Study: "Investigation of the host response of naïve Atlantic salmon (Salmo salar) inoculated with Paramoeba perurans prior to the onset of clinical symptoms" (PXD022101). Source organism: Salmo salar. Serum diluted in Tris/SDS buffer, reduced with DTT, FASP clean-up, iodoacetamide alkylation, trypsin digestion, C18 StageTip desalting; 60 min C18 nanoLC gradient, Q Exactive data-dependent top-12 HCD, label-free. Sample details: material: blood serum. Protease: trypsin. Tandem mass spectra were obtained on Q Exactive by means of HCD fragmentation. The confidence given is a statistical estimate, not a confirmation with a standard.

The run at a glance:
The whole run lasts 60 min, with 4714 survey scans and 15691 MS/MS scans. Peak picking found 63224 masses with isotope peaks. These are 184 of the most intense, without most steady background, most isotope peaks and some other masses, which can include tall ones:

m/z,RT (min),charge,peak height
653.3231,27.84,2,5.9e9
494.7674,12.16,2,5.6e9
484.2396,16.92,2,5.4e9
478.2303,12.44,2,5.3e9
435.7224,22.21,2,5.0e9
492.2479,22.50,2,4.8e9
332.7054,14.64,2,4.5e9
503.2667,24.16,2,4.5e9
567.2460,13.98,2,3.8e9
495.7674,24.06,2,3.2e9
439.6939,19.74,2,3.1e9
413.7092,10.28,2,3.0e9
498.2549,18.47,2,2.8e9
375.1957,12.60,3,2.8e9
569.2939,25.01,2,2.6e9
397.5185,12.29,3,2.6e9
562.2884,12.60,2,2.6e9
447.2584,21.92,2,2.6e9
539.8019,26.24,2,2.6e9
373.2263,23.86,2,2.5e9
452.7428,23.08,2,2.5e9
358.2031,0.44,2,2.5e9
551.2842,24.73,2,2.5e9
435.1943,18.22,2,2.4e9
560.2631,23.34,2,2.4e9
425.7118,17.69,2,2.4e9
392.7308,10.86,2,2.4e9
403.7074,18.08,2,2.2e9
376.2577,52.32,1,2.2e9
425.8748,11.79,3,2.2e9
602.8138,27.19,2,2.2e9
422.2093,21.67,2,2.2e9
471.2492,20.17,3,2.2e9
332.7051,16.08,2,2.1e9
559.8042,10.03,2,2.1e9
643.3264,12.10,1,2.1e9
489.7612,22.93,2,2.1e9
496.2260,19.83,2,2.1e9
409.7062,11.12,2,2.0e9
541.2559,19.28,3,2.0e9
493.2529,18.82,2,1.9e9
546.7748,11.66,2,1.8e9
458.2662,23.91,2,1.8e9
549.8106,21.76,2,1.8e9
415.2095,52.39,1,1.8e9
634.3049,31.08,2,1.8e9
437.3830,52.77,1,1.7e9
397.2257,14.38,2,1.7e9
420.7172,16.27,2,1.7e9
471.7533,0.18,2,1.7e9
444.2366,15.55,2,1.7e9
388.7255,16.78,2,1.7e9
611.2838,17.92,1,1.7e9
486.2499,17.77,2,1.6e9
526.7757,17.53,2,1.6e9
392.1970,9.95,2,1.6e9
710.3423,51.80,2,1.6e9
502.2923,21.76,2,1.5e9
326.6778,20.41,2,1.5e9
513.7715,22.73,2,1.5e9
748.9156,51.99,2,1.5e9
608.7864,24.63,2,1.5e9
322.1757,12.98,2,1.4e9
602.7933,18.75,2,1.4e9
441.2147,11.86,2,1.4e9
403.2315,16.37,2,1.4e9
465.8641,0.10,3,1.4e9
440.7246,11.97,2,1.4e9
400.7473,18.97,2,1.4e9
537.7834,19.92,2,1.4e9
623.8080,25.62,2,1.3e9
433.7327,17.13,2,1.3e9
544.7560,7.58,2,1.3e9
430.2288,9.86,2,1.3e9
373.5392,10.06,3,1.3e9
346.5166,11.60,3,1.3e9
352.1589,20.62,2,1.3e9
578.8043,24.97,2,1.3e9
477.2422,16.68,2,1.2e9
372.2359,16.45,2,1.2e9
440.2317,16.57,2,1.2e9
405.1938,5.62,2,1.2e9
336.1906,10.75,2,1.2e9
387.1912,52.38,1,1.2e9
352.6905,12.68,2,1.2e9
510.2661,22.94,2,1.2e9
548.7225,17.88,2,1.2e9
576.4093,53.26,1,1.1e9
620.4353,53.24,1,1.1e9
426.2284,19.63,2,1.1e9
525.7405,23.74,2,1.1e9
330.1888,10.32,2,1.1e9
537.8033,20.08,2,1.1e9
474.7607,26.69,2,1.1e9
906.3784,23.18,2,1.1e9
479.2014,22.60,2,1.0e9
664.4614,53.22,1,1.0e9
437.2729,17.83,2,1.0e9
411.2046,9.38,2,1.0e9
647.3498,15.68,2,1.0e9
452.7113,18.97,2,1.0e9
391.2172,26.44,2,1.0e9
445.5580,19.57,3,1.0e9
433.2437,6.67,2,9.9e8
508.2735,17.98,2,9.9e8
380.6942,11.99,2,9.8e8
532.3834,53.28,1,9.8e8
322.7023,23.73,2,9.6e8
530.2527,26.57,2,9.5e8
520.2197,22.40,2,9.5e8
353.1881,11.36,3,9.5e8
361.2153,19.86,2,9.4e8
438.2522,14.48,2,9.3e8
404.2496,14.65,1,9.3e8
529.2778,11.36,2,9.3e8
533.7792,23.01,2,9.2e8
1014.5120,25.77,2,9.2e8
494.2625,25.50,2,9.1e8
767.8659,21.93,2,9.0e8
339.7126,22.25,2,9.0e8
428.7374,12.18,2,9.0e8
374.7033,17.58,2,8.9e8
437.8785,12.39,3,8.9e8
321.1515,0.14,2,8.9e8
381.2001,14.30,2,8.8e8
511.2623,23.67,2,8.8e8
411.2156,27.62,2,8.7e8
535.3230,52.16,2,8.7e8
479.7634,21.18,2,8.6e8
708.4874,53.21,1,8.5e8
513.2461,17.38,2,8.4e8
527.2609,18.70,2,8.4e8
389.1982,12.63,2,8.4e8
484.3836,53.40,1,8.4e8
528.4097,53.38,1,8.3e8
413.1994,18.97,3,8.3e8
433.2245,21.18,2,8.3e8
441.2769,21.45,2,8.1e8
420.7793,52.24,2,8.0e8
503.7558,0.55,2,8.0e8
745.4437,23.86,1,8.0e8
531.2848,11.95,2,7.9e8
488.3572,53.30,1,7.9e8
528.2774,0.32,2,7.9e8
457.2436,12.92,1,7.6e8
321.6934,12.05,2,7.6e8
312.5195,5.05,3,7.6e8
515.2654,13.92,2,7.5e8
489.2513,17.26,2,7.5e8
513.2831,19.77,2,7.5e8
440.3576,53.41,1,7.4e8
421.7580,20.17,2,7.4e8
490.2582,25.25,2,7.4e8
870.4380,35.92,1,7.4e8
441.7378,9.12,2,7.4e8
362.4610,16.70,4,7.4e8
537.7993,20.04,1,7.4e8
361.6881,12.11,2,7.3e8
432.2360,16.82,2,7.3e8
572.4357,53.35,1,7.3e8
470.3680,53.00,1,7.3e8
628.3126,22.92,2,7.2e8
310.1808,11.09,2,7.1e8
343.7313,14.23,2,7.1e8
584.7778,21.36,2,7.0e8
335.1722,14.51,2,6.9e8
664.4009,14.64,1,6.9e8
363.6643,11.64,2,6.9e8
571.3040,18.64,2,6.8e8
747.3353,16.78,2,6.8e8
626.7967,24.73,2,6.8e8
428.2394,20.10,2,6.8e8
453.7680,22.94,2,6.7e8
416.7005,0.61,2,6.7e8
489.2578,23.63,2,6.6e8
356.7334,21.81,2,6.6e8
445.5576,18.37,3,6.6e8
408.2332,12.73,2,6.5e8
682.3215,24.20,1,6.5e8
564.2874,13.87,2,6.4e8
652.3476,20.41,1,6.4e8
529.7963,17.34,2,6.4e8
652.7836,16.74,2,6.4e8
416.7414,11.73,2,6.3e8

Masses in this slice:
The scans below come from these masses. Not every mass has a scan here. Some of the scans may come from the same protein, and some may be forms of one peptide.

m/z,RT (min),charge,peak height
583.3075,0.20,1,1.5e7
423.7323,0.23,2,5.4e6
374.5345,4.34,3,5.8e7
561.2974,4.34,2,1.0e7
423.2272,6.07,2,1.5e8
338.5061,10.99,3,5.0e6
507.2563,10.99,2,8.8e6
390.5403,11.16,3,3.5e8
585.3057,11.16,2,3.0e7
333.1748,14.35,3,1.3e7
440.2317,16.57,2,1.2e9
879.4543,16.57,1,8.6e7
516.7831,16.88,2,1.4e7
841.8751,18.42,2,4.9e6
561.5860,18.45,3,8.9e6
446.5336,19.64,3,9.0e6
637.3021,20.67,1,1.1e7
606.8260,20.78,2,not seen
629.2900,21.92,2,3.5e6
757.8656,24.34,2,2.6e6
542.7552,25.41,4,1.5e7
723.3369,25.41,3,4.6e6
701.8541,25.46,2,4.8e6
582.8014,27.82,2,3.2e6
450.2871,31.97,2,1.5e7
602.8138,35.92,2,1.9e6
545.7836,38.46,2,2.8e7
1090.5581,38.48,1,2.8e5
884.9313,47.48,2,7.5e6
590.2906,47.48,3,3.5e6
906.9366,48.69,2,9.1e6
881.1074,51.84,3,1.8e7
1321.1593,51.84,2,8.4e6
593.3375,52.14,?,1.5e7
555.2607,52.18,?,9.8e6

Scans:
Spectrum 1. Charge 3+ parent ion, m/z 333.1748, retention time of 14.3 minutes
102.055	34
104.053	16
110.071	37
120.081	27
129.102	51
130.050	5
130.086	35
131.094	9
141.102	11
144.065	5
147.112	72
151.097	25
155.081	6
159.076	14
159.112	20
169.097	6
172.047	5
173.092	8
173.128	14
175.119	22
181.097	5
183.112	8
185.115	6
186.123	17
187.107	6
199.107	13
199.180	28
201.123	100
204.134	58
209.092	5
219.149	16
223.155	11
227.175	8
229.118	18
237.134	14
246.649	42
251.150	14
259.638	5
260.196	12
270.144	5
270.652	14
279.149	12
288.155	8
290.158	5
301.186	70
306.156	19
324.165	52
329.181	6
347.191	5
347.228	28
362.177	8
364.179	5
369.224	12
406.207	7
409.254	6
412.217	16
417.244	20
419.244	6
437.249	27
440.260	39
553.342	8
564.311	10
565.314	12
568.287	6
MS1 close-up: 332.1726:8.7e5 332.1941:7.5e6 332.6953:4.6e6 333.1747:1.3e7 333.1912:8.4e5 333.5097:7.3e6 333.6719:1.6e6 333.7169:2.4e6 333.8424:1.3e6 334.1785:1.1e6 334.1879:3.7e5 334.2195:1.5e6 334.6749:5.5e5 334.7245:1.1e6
Sequence: SVHIMEPGK
Assignment confidence: near certain, 99%
Fragment ions: {"102.055": "imm(E)", "104.053": "imm(M)", "110.071": "imm(H)", "129.102": "y1-H2O", "130.086": "y1-NH3", "147.112": "y1", "151.097": "y3²⁺", "159.112": "a2", "169.097": "b2-H2O", "186.123": "y2-H2O", "187.107": "b2", "204.134": "y2", "301.186": "y3", "306.156": "b3-H2O", "324.165": "b3", "406.207": "y7²⁺", "409.254": "a4", "412.217": "y4-H2O", "437.249": "b4", "568.287": "b5"}

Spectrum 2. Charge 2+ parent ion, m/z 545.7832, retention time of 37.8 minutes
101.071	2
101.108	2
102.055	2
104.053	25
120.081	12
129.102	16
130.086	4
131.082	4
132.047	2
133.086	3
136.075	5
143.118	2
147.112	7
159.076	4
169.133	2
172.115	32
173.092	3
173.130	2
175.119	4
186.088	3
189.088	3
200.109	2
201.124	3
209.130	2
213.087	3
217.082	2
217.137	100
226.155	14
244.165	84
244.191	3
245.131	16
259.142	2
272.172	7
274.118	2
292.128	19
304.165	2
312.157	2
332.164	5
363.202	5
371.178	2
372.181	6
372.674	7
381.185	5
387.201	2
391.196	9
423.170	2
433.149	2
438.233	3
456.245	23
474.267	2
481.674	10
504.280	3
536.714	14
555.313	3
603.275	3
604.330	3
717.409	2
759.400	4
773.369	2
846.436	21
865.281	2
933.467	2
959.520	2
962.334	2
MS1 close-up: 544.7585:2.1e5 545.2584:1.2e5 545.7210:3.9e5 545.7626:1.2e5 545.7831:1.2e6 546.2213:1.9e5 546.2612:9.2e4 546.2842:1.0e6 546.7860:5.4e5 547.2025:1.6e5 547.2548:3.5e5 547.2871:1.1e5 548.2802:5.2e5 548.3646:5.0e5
Sequence: MLSGFVPDPK
Assignment confidence: near certain, 99%
Fragment ions: {"101.108": "imm(K)", "104.053": "imm(M)", "120.081": "imm(F)", "129.102": "y1-H2O", "130.086": "y1-NH3", "147.112": "y1", "173.130": "internal LS-CO", "201.124": "internal LS", "213.087": "internal PD", "217.137": "a2", "226.155": "y2-H2O", "244.165": "y2", "245.131": "b2", "274.118": "internal SGF-H2O", "292.128": "internal SGF", "304.165": "a3", "312.157": "internal VPD", "332.164": "b3", "371.178": "b4-H2O", "391.196": "internal SGFV", "438.233": "y4-H2O", "456.245": "y4", "555.313": "y5", "759.400": "y7", "846.436": "y8", "959.520": "y9"}

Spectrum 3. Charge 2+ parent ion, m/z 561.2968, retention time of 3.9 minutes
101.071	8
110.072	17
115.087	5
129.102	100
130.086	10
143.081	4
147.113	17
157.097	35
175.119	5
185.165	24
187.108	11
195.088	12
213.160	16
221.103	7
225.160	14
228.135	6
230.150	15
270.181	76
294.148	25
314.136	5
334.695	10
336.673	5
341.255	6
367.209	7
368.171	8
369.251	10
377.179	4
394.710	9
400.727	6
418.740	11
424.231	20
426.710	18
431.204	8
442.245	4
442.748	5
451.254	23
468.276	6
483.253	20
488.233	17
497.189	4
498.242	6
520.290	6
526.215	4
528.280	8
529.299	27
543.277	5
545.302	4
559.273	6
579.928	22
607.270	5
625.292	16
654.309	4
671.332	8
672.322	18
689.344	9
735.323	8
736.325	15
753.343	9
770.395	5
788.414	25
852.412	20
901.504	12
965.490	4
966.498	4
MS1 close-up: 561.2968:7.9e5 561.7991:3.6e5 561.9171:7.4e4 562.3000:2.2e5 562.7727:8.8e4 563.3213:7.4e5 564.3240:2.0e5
Sequence: GVIVQHGHM(ox)K
Assignment confidence: near certain, 99%
Fragment ions: {"101.071": "imm(Q)", "110.072": "imm(H)", "129.102": "a2", "130.086": "y1-NH3", "147.113": "y1", "157.097": "b2", "185.165": "internal VI-CO", "195.088": "internal HG", "213.160": "internal VI", "228.135": "internal VQ", "230.150": "y2-CH4SO", "270.181": "b3", "294.148": "y2", "341.255": "a4", "367.209": "y3-CH4SO", "369.251": "b4", "377.179": "y6²⁺", "394.710": "y7-CH4SO²⁺", "424.231": "y4-CH4SO", "426.710": "y7²⁺", "431.204": "y3", "451.254": "y8-CH4SO²⁺", "483.253": "y8²⁺", "488.233": "y4", "529.299": "parent-CH4SO²⁺", "625.292": "y5", "689.344": "y6-CH4SO", "736.325": "y6-NH3", "753.343": "y6", "788.414": "y7-CH4SO", "852.412": "y7", "901.504": "y8-CH4SO", "965.490": "y8", "966.498": "y8 13C"}

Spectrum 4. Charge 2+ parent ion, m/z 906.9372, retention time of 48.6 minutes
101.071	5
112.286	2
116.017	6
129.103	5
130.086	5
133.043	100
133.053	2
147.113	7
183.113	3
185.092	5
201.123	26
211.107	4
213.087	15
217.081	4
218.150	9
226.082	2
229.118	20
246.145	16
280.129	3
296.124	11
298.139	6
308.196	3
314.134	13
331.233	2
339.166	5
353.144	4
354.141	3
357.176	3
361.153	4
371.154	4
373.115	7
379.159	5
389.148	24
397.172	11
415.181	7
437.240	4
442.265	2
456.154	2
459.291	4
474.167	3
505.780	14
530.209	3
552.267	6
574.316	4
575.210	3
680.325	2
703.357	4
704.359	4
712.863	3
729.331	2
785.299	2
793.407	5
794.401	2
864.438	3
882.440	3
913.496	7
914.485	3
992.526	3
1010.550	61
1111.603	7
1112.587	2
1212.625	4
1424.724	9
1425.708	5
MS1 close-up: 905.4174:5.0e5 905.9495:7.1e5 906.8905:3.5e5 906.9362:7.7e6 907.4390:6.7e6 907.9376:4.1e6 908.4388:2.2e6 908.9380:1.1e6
Sequence: DLC(cam)PDTTPPIEDQIAK
Assignment confidence: near certain, 99%
Fragment ions: {"101.071": "imm(Q)", "129.103": "y1-H2O", "130.086": "y1-NH3", "133.043": "imm(C(cam))", "147.113": "y1", "185.092": "internal PD-CO", "201.123": "a2", "211.107": "b2-H2O", "213.087": "internal PD", "217.081": "internal DT", "218.150": "y2", "229.118": "b2", "296.124": "internal PDT-H2O", "308.196": "internal PPI", "314.134": "internal PDT", "331.233": "y3", "357.176": "internal DQI", "361.153": "a3", "373.115": "internal C(cam)PD", "389.148": "b3", "415.181": "internal PDTT", "437.240": "internal PPIE", "442.265": "y4-NH3", "459.291": "y4", "474.167": "internal C(cam)PDT", "505.780": "y9²⁺", "552.267": "internal PPIED", "574.316": "y5", "680.325": "internal PPIEDQ", "703.357": "y6", "704.359": "y13-NH3²⁺", "712.863": "y13²⁺", "913.496": "y8", "1010.550": "y9", "1111.603": "y10", "1424.724": "y13"}

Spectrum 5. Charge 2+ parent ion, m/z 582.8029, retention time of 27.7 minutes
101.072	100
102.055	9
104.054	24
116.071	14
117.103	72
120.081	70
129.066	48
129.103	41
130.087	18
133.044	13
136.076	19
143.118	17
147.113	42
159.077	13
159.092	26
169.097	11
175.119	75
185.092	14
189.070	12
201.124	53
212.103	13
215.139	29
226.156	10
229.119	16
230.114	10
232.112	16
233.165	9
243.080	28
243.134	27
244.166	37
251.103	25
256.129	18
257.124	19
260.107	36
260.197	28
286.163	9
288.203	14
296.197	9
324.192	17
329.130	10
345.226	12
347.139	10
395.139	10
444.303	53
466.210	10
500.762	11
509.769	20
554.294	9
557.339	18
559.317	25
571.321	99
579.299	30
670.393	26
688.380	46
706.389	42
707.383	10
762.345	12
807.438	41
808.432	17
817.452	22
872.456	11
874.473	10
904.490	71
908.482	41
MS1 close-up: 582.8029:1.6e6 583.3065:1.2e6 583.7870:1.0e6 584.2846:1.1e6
Sequence: GAQTTFDGVLR
Assignment confidence: near certain, 99%
Fragment ions: {"101.072": "a2", "120.081": "imm(F)", "129.066": "b2", "175.119": "y1", "257.124": "b3", "288.203": "y2", "509.769": "y9-H2O²⁺", "554.294": "y10²⁺", "559.317": "y5", "688.380": "y6-H2O", "706.389": "y6", "807.438": "y7", "908.482": "y8"}
Likely interfering peptide: VC(cam)SFVPEAVR (2+), giving b2 260.107, y3 345.226, b3 347.139, y5 571.321, y6 670.393, y7 817.452, y8 904.490

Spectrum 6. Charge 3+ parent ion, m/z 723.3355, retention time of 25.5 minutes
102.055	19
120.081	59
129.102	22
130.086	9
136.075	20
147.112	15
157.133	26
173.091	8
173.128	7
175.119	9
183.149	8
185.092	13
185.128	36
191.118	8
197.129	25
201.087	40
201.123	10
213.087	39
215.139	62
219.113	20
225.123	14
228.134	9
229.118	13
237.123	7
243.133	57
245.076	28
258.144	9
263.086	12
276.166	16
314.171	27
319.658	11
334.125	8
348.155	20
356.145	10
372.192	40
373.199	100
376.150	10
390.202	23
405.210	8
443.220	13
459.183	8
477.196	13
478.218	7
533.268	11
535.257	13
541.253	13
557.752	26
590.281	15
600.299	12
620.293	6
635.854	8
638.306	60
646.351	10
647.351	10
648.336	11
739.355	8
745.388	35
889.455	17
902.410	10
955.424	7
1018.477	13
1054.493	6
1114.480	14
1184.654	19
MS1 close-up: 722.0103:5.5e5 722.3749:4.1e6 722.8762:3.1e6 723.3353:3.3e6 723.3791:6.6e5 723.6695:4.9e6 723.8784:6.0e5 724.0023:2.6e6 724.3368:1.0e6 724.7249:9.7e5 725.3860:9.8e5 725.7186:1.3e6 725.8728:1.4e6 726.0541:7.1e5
Sequence: IDEKNPEEVPDYTPPC(cam)HK
Assignment confidence: near certain, 99%
Fragment ions: {"102.055": "imm(E)", "129.102": "y1-H2O", "130.086": "y1-NH3", "136.075": "imm(Y)", "147.112": "y1", "201.123": "a2", "229.118": "b2", "319.658": "y5²⁺", "478.218": "b8²⁺", "541.253": "y4", "557.752": "y9²⁺", "600.299": "b5", "638.306": "y5", "739.355": "y6", "902.410": "y7", "955.424": "b8", "1054.493": "b9", "1114.480": "y9"}
Likely interfering peptide: IAELENQLQETR (2+), giving y1 175.119, b2 185.128, y2 276.166, b3 314.171, y3 405.210, y4 533.268, y5 646.351

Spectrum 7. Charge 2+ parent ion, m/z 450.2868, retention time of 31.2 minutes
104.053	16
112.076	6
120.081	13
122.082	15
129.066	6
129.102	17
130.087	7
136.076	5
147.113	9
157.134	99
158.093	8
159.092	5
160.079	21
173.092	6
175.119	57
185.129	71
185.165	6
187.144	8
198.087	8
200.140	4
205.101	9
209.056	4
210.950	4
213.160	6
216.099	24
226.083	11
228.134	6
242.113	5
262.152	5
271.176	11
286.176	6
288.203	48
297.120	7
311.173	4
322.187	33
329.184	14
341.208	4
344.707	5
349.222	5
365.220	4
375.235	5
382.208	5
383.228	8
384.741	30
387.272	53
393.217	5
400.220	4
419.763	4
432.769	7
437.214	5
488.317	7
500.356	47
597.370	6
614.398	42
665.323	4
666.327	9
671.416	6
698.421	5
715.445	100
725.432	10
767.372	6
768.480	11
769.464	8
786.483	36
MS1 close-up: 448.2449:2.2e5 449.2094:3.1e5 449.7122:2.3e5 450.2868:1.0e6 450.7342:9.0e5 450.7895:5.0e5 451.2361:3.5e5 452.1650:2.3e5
Sequence: LATNLVIR
Assignment confidence: toss-up, 50%
Not ruled out: LATNLVLR, toss-up, 50%
Fragment ions, assuming the first: {"157.134": "a2", "158.093": "y1-NH3", "173.092": "internal AT", "175.119": "y1", "185.129": "b2", "185.165": "internal LV-CO", "198.087": "internal TN-H2O", "200.140": "internal NL-CO", "213.160": "internal LV", "216.099": "internal TN", "228.134": "internal NL", "271.176": "y2-NH3", "286.176": "b3", "288.203": "y2", "311.173": "internal TNL-H2O", "329.184": "internal TNL", "349.222": "y6-H2O²⁺", "382.208": "b4-H2O", "384.741": "y7-H2O²⁺", "387.272": "y3", "400.220": "b4", "500.356": "y4", "597.370": "y5-NH3", "614.398": "y5", "698.421": "y6-NH3", "715.445": "y6", "768.480": "y7-H2O", "769.464": "y7-NH3", "786.483": "y7"}

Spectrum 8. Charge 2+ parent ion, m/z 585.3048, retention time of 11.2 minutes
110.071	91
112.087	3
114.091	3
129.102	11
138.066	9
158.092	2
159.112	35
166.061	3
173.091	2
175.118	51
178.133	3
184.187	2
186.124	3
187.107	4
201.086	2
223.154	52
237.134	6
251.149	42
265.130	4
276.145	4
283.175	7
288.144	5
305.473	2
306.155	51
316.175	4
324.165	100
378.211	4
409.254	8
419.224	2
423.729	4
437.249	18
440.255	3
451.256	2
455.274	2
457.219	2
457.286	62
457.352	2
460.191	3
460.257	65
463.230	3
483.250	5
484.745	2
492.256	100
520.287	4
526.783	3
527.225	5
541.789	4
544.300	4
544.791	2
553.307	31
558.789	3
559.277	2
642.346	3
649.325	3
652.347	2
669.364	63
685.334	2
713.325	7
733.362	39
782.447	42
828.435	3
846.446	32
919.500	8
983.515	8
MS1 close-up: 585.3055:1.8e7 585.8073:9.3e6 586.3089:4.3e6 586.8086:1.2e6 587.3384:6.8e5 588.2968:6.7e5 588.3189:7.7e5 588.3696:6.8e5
Against scan 1, this peptide measures about 172.09 Da heavier. The peaks in common include that scan's b2, b3 and b4. Shifted by that mass, divided by the ion's charge: scan 1's y7²⁺ to 492.256 (y8²⁺ here).
Sequence: SVHIM(ox)EPGKR
Assignment confidence: very likely, 90%
Fragment ions: {"110.071": "imm(H)", "112.087": "imm(R-NH3)", "158.092": "y1-NH3", "159.112": "a2", "175.118": "y1", "186.124": "internal GK", "187.107": "b2", "223.154": "internal HI-CO", "237.134": "internal VH", "251.149": "internal HI", "283.175": "internal PGK", "306.155": "b3-H2O", "324.165": "b3", "409.254": "a4", "423.729": "y7²⁺", "437.249": "b4", "440.255": "y4-NH3", "457.286": "y4", "460.257": "y8-CH4SO²⁺", "483.250": "y8-H2O²⁺", "492.256": "y8²⁺", "520.287": "b5-CH4SO", "527.225": "internal HIM(ox)E", "541.789": "y9²⁺", "553.307": "parent-CH4SO²⁺", "649.325": "b6-CH4SO", "669.364": "y6-CH4SO", "685.334": "a6", "713.325": "b6", "733.362": "y6", "782.447": "y7-CH4SO", "828.435": "y7-H2O", "846.446": "y7"}

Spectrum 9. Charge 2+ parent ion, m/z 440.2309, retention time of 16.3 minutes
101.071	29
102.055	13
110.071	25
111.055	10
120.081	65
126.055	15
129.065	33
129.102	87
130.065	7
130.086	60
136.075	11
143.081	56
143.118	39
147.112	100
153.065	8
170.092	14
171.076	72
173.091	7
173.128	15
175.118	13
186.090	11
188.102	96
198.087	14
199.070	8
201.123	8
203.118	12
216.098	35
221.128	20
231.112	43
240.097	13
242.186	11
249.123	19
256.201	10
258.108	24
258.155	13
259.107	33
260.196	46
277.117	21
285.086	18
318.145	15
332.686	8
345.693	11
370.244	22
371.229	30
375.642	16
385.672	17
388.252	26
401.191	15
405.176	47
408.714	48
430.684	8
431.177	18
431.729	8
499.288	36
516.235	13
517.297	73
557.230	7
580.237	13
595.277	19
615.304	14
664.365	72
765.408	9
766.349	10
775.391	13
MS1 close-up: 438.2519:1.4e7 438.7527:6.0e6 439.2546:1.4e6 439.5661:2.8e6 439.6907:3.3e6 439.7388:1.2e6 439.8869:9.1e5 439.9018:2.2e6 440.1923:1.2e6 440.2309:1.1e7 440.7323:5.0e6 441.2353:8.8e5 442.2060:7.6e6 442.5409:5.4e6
Sequence: NTFEQLK
Assignment confidence: near certain, 99%
Fragment ions: {"101.071": "imm(Q)", "102.055": "imm(E)", "120.081": "imm(F)", "129.102": "y1-H2O", "130.086": "y1-NH3", "147.112": "y1", "188.102": "a2", "198.087": "b2-H2O", "199.070": "b2-NH3", "216.098": "b2", "242.186": "y2-H2O", "260.196": "y2", "332.686": "y5²⁺", "370.244": "y3-H2O", "371.229": "y3-NH3", "388.252": "y3", "405.176": "internal FEQ", "499.288": "y4-H2O", "517.297": "y4", "664.365": "y5", "765.408": "y6"}

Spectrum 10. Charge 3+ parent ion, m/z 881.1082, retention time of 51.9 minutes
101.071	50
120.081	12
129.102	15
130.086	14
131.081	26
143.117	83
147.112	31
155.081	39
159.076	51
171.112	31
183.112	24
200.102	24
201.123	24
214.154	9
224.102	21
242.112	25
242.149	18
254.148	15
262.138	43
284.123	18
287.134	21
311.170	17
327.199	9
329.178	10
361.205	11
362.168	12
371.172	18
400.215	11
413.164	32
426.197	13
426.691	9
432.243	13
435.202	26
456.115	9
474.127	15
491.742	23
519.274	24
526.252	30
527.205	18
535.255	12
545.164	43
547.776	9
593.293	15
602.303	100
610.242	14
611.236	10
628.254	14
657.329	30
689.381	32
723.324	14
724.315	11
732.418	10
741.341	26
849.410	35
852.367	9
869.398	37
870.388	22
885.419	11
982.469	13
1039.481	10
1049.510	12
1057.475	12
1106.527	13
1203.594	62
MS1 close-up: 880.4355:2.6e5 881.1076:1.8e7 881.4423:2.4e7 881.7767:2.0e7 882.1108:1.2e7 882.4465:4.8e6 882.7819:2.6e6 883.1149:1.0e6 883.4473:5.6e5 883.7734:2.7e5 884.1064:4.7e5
Sequence: AVPGEENTLQLSAQPGSLC(cam)GLSAVDK
Assignment confidence: very likely, 90%
Fragment ions: {"101.071": "imm(Q)", "129.102": "y1-H2O", "130.086": "y1-NH3", "143.117": "a2", "147.112": "y1", "171.112": "b2", "224.102": "internal PGS-H2O", "242.112": "internal PGS", "254.148": "internal VPG", "262.138": "y2", "284.123": "internal PGE", "287.134": "internal SAQ", "311.170": "internal NTL-H2O", "329.178": "internal NTL", "361.205": "y3", "400.215": "internal QLSA", "413.164": "internal PGEE", "432.243": "y4", "519.274": "y5", "527.205": "internal PGEEN", "593.293": "y12-H2O²⁺", "602.303": "y12²⁺", "628.254": "internal PGEENT", "657.329": "y13-H2O²⁺", "689.381": "y7", "849.410": "y8", "1203.594": "y12"}

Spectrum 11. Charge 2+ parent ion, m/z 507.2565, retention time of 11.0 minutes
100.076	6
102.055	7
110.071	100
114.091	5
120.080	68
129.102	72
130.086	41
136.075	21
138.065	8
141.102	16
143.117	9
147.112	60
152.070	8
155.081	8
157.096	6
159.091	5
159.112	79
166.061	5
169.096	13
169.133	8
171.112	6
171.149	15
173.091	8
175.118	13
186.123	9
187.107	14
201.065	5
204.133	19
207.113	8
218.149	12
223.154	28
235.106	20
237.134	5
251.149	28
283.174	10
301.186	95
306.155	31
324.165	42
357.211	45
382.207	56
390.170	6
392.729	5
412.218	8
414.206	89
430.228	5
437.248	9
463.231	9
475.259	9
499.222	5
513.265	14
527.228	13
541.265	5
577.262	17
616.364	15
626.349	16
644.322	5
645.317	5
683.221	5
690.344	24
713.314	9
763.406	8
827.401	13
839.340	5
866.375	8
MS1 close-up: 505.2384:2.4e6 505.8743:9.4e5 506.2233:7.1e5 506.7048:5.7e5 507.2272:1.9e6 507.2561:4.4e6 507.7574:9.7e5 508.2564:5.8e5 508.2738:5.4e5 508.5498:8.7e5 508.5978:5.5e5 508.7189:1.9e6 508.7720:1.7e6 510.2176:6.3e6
Against scan 1, the neutral mass is about 16.00 Da heavier. Recurring here: scan 1's b2, b3, b4, y1, y2 and y3. Moved by the same mass, divided by the ion's charge: scan 1's y7²⁺ to 414.206.
Sequence: SVHIM(ox)EPGK
Assignment confidence: near certain, 99%
Fragment ions: {"102.055": "imm(E)", "110.071": "imm(H)", "129.102": "y1-H2O", "130.086": "y1-NH3", "147.112": "y1", "155.081": "internal PG", "159.112": "a2", "169.096": "b2-H2O", "186.123": "y2-H2O", "187.107": "b2", "204.133": "y2", "223.154": "internal HI-CO", "237.134": "internal VH", "251.149": "internal HI", "283.174": "y3-H2O", "301.186": "y3", "306.155": "b3-H2O", "324.165": "b3", "382.207": "y7-CH4SO²⁺", "390.170": "internal IM(ox)E", "412.218": "y4-H2O", "414.206": "y7²⁺", "430.228": "y4", "437.248": "b4", "475.259": "parent-CH4SO²⁺", "513.265": "y5-CH4SO", "527.228": "internal HIM(ox)E", "577.262": "y5", "626.349": "y6-CH4SO", "690.344": "y6", "763.406": "y7-CH4SO", "827.401": "y7"}

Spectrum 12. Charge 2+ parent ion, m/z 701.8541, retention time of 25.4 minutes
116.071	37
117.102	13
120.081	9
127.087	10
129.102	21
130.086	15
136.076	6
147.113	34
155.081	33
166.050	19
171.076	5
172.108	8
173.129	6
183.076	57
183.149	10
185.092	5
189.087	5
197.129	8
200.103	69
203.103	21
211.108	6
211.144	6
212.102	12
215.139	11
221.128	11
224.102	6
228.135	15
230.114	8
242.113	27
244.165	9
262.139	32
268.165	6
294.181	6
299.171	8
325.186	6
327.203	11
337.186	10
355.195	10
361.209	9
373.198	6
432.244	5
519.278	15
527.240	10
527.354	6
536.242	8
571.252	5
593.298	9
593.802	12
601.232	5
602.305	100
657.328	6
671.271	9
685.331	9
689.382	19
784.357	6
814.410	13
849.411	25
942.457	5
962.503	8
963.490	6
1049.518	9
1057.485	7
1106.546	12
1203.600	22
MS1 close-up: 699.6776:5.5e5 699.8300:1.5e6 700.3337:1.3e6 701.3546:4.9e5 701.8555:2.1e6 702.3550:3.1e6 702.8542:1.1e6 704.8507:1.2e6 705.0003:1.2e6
Against scan 10, the neutral mass is about 1238.61 Da lighter. Recurring here: scan 10's y2, y3, y4, y5, y7, y8, y12 and y12²⁺.
Sequence: AQPGSLC(cam)GLSAVDK
Assignment confidence: near certain, 99%
Fragment ions: {"127.087": "internal PG-CO", "129.102": "y1-H2O", "130.086": "y1-NH3", "147.113": "y1", "155.081": "internal PG", "172.108": "a2", "183.076": "b2-NH3", "200.103": "b2", "224.102": "internal PGS-H2O", "242.113": "internal PGS", "262.139": "y2", "355.195": "internal PGSL", "361.209": "y3", "432.244": "y4", "519.278": "y5", "593.298": "y12-H2O²⁺", "593.802": "y12-H2O²⁺ 13C", "602.305": "y12²⁺", "657.328": "y13-H2O²⁺", "689.382": "y7", "849.411": "y8", "962.503": "y9", "1106.546": "y11", "1203.600": "y12"}

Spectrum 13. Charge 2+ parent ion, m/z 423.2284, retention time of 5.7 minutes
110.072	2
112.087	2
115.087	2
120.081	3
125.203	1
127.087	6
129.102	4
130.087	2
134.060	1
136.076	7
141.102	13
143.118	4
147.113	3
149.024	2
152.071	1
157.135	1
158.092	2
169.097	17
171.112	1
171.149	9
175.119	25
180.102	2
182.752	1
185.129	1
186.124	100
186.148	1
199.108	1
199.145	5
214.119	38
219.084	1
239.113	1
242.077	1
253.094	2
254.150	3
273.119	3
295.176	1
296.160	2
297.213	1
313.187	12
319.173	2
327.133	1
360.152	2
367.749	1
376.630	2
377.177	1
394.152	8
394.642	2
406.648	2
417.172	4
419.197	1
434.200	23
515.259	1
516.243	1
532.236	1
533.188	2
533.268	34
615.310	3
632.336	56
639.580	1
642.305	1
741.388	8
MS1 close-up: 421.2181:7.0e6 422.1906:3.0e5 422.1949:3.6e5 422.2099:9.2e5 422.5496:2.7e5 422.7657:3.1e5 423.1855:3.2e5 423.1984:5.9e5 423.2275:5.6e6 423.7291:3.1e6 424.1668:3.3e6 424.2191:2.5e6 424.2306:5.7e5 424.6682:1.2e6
Sequence: NVVVGSDR
Assignment confidence: near certain, 99%
Fragment ions: {"112.087": "imm(R-NH3)", "158.092": "y1-NH3", "171.149": "internal VV-CO", "175.119": "y1", "186.124": "a2", "199.145": "internal VV", "214.119": "b2", "273.119": "y2-NH3", "295.176": "b3-H2O", "296.160": "b3-NH3", "313.187": "b3", "360.152": "y3-NH3", "377.177": "y3", "417.172": "y4-NH3", "434.200": "y4", "515.259": "y5-H2O", "516.243": "y5-NH3", "533.268": "y5", "615.310": "y6-NH3", "632.336": "y6"}

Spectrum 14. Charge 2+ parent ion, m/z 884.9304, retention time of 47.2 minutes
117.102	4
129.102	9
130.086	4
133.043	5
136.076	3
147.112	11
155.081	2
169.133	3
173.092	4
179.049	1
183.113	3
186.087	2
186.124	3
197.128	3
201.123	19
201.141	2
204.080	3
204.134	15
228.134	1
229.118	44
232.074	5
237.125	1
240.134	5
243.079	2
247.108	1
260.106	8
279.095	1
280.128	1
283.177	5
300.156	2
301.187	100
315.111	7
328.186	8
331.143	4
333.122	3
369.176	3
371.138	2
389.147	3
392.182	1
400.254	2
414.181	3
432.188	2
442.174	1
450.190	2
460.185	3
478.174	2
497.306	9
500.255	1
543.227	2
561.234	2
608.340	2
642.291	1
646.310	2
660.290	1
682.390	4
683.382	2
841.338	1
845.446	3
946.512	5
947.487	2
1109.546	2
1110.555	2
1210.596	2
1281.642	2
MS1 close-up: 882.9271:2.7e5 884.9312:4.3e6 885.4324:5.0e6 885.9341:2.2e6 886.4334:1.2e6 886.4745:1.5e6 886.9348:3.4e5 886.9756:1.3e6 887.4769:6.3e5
Sequence: VEVC(cam)ATYTYGQPVPGK
Assignment confidence: near certain, 99%
Fragment ions: {"129.102": "y1-H2O", "130.086": "y1-NH3", "133.043": "imm(C(cam))", "136.076": "imm(Y)", "147.112": "y1", "155.081": "internal PG", "169.133": "internal PV-CO", "173.092": "internal AT", "186.087": "internal GQ", "186.124": "y2-H2O", "197.128": "internal PV", "201.123": "a2", "204.080": "internal C(cam)A-CO", "204.134": "y2", "229.118": "b2", "232.074": "internal C(cam)A", "260.106": "internal VC(cam)", "283.177": "y3-H2O", "301.187": "y3", "315.111": "internal C(cam)AT-H2O", "328.186": "b3", "331.143": "internal VC(cam)A", "333.122": "internal C(cam)AT", "371.138": "internal EVC(cam)-H2O", "389.147": "internal EVC(cam)", "400.254": "y4", "432.188": "internal VC(cam)AT", "460.185": "internal EVC(cam)A", "497.306": "y5", "608.340": "y6-NH3", "642.291": "b6-H2O", "660.290": "b6", "682.390": "y7", "845.446": "y8", "1109.546": "y10", "1110.555": "y10 13C", "1210.596": "y11", "1281.642": "y12"}

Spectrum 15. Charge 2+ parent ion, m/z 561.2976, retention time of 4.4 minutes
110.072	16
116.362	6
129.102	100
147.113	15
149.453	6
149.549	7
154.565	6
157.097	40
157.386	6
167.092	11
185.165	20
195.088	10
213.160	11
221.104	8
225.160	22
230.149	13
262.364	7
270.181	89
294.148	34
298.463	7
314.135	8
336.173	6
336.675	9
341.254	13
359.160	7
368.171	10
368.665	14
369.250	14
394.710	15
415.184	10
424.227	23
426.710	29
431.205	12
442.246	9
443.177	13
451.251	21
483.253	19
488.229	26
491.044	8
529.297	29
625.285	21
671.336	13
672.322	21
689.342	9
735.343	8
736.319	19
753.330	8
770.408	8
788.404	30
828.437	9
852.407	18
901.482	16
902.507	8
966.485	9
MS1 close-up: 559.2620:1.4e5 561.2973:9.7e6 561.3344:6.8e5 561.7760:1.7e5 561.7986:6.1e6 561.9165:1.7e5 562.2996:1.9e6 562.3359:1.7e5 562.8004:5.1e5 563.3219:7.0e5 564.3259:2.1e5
Same precursor as scan 3. Shared peaks include scan 3's y1, y2, y3, y4, y5, y7, y7²⁺ and y8²⁺.
Sequence: GVIVQHGHM(ox)K
Assignment confidence: near certain, 99%
Fragment ions: {"110.072": "imm(H)", "129.102": "a2", "147.113": "y1", "157.097": "b2", "167.092": "internal HG-CO", "185.165": "internal VI-CO", "195.088": "internal HG", "213.160": "internal VI", "230.149": "y2-CH4SO", "270.181": "b3", "294.148": "y2", "341.254": "a4", "368.665": "y6-NH3²⁺", "369.250": "b4", "394.710": "y7-CH4SO²⁺", "424.227": "y4-CH4SO", "426.710": "y7²⁺", "431.205": "y3", "451.251": "y8-CH4SO²⁺", "483.253": "y8²⁺", "488.229": "y4", "529.297": "parent-CH4SO²⁺", "625.285": "y5", "689.342": "y6-CH4SO", "736.319": "y6-NH3", "828.437": "b8", "852.407": "y7"}

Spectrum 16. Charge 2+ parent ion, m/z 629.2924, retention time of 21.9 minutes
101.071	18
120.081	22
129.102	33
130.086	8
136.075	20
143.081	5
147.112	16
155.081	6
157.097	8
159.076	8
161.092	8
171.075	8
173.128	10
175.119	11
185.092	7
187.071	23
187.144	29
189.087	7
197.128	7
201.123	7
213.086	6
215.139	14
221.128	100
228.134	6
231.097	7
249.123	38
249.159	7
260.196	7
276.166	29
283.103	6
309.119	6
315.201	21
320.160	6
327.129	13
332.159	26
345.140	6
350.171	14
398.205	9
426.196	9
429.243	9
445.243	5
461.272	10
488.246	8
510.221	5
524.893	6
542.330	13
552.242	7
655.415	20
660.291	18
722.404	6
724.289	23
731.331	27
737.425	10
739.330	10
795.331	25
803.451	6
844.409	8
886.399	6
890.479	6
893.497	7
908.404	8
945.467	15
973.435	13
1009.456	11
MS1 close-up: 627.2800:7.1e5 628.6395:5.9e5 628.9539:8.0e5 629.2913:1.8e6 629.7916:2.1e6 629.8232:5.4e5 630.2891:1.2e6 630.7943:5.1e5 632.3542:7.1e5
Sequence: TFTLAGDM(ox)ETR
Assignment confidence: near certain, 99%
Fragment ions: {"120.081": "imm(F)", "175.119": "y1", "221.128": "a2", "249.123": "b2", "276.166": "y2", "332.159": "b3-H2O", "350.171": "b3", "445.243": "b4-H2O", "488.246": "y4-CH4SO", "552.242": "y4", "660.291": "y6-CH4SO", "724.289": "y6", "731.331": "y7-CH4SO", "795.331": "y7", "844.409": "y8-CH4SO", "908.404": "y8", "945.467": "y9-CH4SO", "1009.456": "y9"}

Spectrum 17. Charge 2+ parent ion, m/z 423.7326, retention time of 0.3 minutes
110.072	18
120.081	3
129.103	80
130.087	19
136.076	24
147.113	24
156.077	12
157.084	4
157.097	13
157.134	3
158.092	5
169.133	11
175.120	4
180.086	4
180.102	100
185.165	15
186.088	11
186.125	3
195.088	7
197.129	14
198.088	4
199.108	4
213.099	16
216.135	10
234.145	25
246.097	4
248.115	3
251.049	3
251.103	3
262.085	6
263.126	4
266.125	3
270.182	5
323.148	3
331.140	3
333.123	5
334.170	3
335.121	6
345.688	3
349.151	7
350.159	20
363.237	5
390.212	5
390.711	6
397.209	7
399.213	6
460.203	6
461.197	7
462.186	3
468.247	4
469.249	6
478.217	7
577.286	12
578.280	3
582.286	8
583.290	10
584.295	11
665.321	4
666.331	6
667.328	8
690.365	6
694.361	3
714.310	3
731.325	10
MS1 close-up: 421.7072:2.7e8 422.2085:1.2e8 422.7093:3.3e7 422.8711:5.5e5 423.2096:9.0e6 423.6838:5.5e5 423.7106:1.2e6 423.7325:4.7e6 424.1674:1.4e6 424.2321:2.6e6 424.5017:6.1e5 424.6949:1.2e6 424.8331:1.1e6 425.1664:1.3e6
Against scan 3, this peptide measures about 275.13 Da lighter. Recurring here: scan 3's b2 and b3. Moved by the same mass: that scan's y3 to 156.077 (y1 here), y4 to 213.099 (y2 here), y5 to 350.159 (y3 here), y6 to 478.217 (y4 here), y7 to 577.286 (y5 here).
Sequence: GVIVQHGH
Assignment confidence: near certain, 99%
Fragment ions: {"110.072": "imm(H)", "129.103": "a2", "156.077": "y1", "157.097": "b2", "195.088": "y2-H2O", "213.099": "y2", "270.182": "b3", "323.148": "internal QHG", "345.688": "y6²⁺", "350.159": "y3", "460.203": "y4-H2O", "478.217": "y4", "577.286": "y5", "690.365": "y6"}

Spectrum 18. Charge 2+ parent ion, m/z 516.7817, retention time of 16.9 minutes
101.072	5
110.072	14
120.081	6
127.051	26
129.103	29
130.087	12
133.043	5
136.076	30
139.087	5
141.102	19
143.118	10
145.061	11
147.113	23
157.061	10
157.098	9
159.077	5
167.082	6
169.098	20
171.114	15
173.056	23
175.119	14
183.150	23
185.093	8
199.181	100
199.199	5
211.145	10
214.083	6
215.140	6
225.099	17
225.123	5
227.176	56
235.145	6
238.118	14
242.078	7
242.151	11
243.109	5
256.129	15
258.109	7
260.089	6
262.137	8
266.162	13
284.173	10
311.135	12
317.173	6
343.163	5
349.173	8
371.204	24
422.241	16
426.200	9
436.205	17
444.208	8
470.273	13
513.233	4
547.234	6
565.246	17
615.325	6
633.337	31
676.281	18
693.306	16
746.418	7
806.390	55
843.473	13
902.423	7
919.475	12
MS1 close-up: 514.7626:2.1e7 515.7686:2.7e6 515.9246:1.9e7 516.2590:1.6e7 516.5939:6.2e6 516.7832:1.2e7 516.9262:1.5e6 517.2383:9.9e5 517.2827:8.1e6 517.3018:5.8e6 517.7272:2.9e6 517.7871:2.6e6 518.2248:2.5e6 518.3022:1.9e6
Sequence: ILLQESSDK
Assignment confidence: near certain, 99%
Fragment ions: {"101.072": "imm(Q)", "129.103": "y1-H2O", "130.087": "y1-NH3", "147.113": "y1", "199.181": "a2", "227.176": "b2", "262.137": "y2", "349.173": "y3", "436.205": "y4", "547.234": "y5-H2O", "565.246": "y5", "676.281": "y6-NH3", "693.306": "y6", "806.390": "y7", "919.475": "y8"}
Likely interfering peptide: GDSPASSTPIYVSHK (3+), giving b2 173.056, b3 260.089, y2 284.173, y3 371.204, y4 470.273, y5 633.337, y6 746.418, y7 843.473

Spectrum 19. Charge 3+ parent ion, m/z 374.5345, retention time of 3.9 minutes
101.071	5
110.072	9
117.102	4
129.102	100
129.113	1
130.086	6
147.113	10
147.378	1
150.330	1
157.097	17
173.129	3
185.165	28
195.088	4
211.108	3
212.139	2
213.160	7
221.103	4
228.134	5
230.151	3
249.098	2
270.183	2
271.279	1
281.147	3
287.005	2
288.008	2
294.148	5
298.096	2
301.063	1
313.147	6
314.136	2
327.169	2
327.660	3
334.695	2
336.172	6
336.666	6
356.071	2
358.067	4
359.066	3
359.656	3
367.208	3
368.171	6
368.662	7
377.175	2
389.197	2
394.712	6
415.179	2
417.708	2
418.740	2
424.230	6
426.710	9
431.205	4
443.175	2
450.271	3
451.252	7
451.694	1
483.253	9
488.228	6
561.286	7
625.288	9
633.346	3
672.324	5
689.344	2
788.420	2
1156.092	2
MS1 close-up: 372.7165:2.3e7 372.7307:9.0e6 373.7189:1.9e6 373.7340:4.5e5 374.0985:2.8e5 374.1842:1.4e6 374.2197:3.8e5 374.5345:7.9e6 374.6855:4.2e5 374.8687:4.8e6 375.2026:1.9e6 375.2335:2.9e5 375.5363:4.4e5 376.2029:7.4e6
Same neutral mass as scan 15, in a different charge state and at about the same time. Recurring here: that scan's b3, y1, y2, y3, y4, y5, y7²⁺ and y8²⁺.
Sequence: GVIVQHGHM(ox)K
Assignment confidence: near certain, 99%
Fragment ions: {"101.071": "imm(Q)", "110.072": "imm(H)", "129.102": "a2", "130.086": "y1-NH3", "147.113": "y1", "157.097": "b2", "185.165": "internal VI-CO", "195.088": "internal HG", "213.160": "internal VI", "228.134": "internal VQ", "230.151": "y2-CH4SO", "270.183": "b3", "281.147": "y5-CH4SO²⁺", "294.148": "y2", "313.147": "y5²⁺", "367.208": "y3-CH4SO", "368.662": "y6-NH3²⁺", "377.175": "y6²⁺", "394.712": "y7-CH4SO²⁺", "424.230": "y4-CH4SO", "426.710": "y7²⁺", "431.205": "y3", "451.252": "y8-CH4SO²⁺", "483.253": "y8²⁺", "488.228": "y4", "561.286": "y5-CH4SO", "625.288": "y5", "689.344": "y6-CH4SO", "788.420": "y7-CH4SO"}

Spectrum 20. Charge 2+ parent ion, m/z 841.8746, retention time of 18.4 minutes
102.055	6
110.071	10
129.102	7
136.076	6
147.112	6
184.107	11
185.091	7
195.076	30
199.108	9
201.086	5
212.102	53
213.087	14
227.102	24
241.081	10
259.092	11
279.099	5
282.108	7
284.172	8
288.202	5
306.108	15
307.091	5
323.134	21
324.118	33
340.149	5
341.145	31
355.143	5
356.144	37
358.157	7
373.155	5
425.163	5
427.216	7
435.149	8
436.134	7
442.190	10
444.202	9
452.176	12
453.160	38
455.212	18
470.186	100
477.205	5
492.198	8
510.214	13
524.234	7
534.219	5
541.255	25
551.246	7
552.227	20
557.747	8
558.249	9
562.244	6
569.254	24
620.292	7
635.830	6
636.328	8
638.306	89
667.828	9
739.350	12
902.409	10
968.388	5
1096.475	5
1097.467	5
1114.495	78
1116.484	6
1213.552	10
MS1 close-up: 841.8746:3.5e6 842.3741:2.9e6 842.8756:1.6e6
Relative to scan 6, the neutral mass is about 485.25 Da lighter. Recurring here: scan 6's y1, y4, y5, y6, y7, y9 and y9²⁺. Shifted by that mass: scan 6's b8 to 470.186 (b4 here), b9 to 569.254 (b5 here).
Sequence: NPEEVPDYTPPC(cam)HK
Assignment confidence: near certain, 99%
Fragment ions: {"102.055": "imm(E)", "110.071": "imm(H)", "129.102": "y1-H2O", "136.076": "imm(Y)", "147.112": "y1", "184.107": "a2", "185.091": "internal PD-CO", "195.076": "b2-NH3", "199.108": "internal TP", "212.102": "b2", "213.087": "internal PD", "227.102": "internal PE", "241.081": "internal EE-H2O", "259.092": "internal EE", "279.099": "internal DY", "284.172": "y2", "323.134": "b3-H2O", "324.118": "b3-NH3", "340.149": "internal EEV-H2O", "341.145": "b3", "355.143": "internal PPC(cam)", "356.144": "internal PEE", "358.157": "internal EEV", "442.190": "a4", "444.202": "y3", "452.176": "b4-H2O", "453.160": "b4-NH3", "455.212": "internal PEEV", "470.186": "b4", "492.198": "internal PPC(cam)H", "524.234": "y4-NH3", "541.255": "y4", "551.246": "b5-H2O", "552.227": "b5-NH3", "557.747": "y9²⁺", "558.249": "y9²⁺ 13C", "569.254": "b5", "638.306": "y5", "739.350": "y6", "902.409": "y7", "1096.475": "y9-H2O", "1097.467": "y9-NH3", "1114.495": "y9", "1213.552": "y10"}

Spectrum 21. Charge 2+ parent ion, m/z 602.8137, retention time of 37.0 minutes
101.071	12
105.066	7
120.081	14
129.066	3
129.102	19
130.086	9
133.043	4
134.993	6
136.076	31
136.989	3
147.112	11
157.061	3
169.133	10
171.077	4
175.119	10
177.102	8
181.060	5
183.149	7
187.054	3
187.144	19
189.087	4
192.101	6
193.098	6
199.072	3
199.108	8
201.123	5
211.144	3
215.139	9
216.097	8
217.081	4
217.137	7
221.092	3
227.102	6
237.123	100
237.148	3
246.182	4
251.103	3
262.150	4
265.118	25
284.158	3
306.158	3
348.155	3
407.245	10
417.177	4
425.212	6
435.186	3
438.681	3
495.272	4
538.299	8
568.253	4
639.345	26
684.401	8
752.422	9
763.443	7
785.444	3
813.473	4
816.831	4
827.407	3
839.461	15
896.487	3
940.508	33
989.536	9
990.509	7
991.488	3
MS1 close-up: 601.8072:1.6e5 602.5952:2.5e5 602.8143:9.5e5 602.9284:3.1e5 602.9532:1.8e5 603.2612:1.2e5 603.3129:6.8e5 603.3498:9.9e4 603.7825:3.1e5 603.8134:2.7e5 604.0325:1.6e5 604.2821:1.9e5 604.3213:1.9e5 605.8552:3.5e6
Sequence: TYTSLTLYSR
Assignment confidence: near certain, 99%
Fragment ions: {"136.076": "imm(Y)", "171.077": "internal TS-H2O", "175.119": "y1", "187.144": "internal LT-CO", "189.087": "internal TS", "201.123": "internal SL", "215.139": "internal LT", "237.123": "a2", "251.103": "internal YS", "262.150": "y2", "265.118": "b2", "348.155": "b3-H2O", "425.212": "y3", "435.186": "b4-H2O", "538.299": "y4", "639.345": "y5", "752.422": "y6", "839.461": "y7", "940.508": "y8"}

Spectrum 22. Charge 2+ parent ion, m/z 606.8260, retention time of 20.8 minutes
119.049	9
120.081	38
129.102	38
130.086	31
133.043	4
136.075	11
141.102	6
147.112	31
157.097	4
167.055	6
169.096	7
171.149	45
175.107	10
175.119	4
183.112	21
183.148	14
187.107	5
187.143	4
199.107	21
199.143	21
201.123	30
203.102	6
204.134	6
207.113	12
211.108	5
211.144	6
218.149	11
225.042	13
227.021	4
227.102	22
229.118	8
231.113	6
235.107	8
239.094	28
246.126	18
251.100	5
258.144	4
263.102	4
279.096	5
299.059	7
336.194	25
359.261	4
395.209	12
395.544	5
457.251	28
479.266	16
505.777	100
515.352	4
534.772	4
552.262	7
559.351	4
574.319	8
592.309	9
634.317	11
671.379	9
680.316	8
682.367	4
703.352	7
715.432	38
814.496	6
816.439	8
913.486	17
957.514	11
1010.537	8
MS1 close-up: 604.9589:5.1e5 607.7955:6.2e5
Relative to scan 4, this peptide measures about 600.22 Da lighter. Shared peaks include that scan's y1, y2, y5, y6, y8, y9 and y9²⁺.
Sequence: TTPPIEDQIAK
Assignment confidence: near certain, 99%
Fragment ions: {"129.102": "y1-H2O", "130.086": "y1-NH3", "147.112": "y1", "175.107": "a2", "201.123": "y2-NH3", "203.102": "b2", "218.149": "y2", "457.251": "y8²⁺", "505.777": "y9²⁺", "552.262": "internal PPIED", "574.319": "y5", "703.352": "y6", "816.439": "y7", "913.486": "y8", "1010.537": "y9"}

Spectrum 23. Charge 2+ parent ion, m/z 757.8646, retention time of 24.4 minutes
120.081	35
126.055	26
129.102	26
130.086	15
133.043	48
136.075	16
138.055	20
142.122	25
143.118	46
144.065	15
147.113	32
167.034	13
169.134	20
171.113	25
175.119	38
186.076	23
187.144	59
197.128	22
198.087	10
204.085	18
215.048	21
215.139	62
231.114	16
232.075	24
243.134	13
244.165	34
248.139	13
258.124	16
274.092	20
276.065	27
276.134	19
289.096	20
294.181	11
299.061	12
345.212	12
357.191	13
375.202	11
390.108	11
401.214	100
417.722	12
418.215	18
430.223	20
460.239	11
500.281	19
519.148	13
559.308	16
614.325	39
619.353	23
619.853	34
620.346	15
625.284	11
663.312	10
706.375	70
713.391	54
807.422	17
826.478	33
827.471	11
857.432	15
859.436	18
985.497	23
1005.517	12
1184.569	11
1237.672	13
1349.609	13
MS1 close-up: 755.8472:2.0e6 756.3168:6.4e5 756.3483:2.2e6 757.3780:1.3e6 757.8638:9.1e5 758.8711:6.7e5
Sequence: AVC(cam)DNEIVNVPER
Assignment confidence: near certain, 99%
Fragment ions: {"133.043": "imm(C(cam))", "143.118": "a2", "171.113": "b2", "175.119": "y1", "390.108": "internal C(cam)DN", "401.214": "y3", "500.281": "y4", "519.148": "internal C(cam)DNE", "614.325": "y5", "713.391": "y6", "826.478": "y7"}

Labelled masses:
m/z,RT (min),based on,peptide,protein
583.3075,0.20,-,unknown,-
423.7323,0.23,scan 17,GVIVQHGH,Alpha-2-macroglobulin (A0A1S3NRT6)
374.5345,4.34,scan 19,GVIVQHGHM(ox)K,Alpha-2-macroglobulin (A0A1S3NRT6)
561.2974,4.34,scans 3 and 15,GVIVQHGHM(ox)K,Alpha-2-macroglobulin (A0A1S3NRT6)
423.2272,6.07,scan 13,NVVVGSDR,Alpha-2-macroglobulin (A0A1S3NRT6)
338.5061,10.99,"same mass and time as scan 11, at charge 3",SVHIM(ox)EPGK,Alpha-2-macroglobulin (A0A1S3NRT6)
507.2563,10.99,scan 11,SVHIM(ox)EPGK,Alpha-2-macroglobulin (A0A1S3NRT6)
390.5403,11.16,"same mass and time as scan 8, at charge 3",SVHIM(ox)EPGKR,Alpha-2-macroglobulin (A0A1S3NRT6)
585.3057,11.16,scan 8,SVHIM(ox)EPGKR,Alpha-2-macroglobulin (A0A1S3NRT6)
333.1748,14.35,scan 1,SVHIMEPGK,Alpha-2-macroglobulin (A0A1S3NRT6)
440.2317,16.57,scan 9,NTFEQLK,Uncharacterized protein LOC106573538 (A0A1S3MLN9)
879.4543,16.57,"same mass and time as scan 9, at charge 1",NTFEQLK,Uncharacterized protein LOC106573538 (A0A1S3MLN9)
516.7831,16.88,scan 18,ILLQESSDK,Alpha-2-macroglobulin (A0A1S3NRT6)
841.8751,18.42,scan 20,NPEEVPDYTPPC(cam)HK,Alpha-2-macroglobulin (A0A1S3NRT6)
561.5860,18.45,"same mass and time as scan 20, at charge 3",NPEEVPDYTPPC(cam)HK,Alpha-2-macroglobulin (A0A1S3NRT6)
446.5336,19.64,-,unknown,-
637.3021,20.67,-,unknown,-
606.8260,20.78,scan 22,TTPPIEDQIAK,Uncharacterized protein LOC106573538 (A0A1S3MLN9)
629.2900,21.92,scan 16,TFTLAGDM(ox)ETR,Alpha-2-macroglobulin (A0A1S3NRT6)
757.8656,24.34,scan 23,AVC(cam)DNEIVNVPER,Alpha-2-macroglobulin (A0A1S3NRT6)
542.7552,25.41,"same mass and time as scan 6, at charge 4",IDEKNPEEVPDYTPPC(cam)HK,Alpha-2-macroglobulin (A0A1S3NRT6)
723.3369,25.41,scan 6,IDEKNPEEVPDYTPPC(cam)HK,Alpha-2-macroglobulin (A0A1S3NRT6)
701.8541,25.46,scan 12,AQPGSLC(cam)GLSAVDK,Alpha-2-macroglobulin (A0A1S3NRT6)
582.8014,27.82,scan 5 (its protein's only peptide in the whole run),GAQTTFDGVLR,dpt (rests on one peptide)
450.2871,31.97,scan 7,LATNLVIR (I or L uncertain),Alpha-2-macroglobulin (A0A1S3NRT6)
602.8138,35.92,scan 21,TYTSLTLYSR,Uncharacterized protein LOC106573538 (A0A1S3MLN9)
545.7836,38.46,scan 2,MLSGFVPDPK,Alpha-2-macroglobulin (A0A1S3NRT6)
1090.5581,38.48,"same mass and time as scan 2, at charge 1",MLSGFVPDPK,Alpha-2-macroglobulin (A0A1S3NRT6)
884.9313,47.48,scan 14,VEVC(cam)ATYTYGQPVPGK,Alpha-2-macroglobulin (A0A1S3NRT6)
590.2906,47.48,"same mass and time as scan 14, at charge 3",VEVC(cam)ATYTYGQPVPGK,Alpha-2-macroglobulin (A0A1S3NRT6)
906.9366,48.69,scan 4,DLC(cam)PDTTPPIEDQIAK,Uncharacterized protein LOC106573538 (A0A1S3MLN9)
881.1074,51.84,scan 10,AVPGEENTLQLSAQPGSLC(cam)GLSAVDK,Alpha-2-macroglobulin (A0A1S3NRT6)
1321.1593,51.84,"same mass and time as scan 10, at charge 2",AVPGEENTLQLSAQPGSLC(cam)GLSAVDK,Alpha-2-macroglobulin (A0A1S3NRT6)
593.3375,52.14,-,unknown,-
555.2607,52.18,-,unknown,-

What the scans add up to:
- Scans 1, 2, 3, 6, 7, 8, 10, 11, 12, 13, 14, 15, 16, 17, 18, 19, 20 and 23: 15 peptides of Alpha-2-macroglobulin (LOC106580921, A0A1S3NRT6). These scans cover residues 72-80, 245-260, 279-296, 517-526, 593-628, 689-696, 896-908, 953-960, 1158-1168 and 1377-1386 of its 1461 residues.
- Scans 4, 9, 21 and 22: 4 peptides of Uncharacterized protein LOC106573538 (LOC106573538, A0A1S3MLN9). These scans cover residues 150-159, 191-206 and 224-230 of its 242 residues.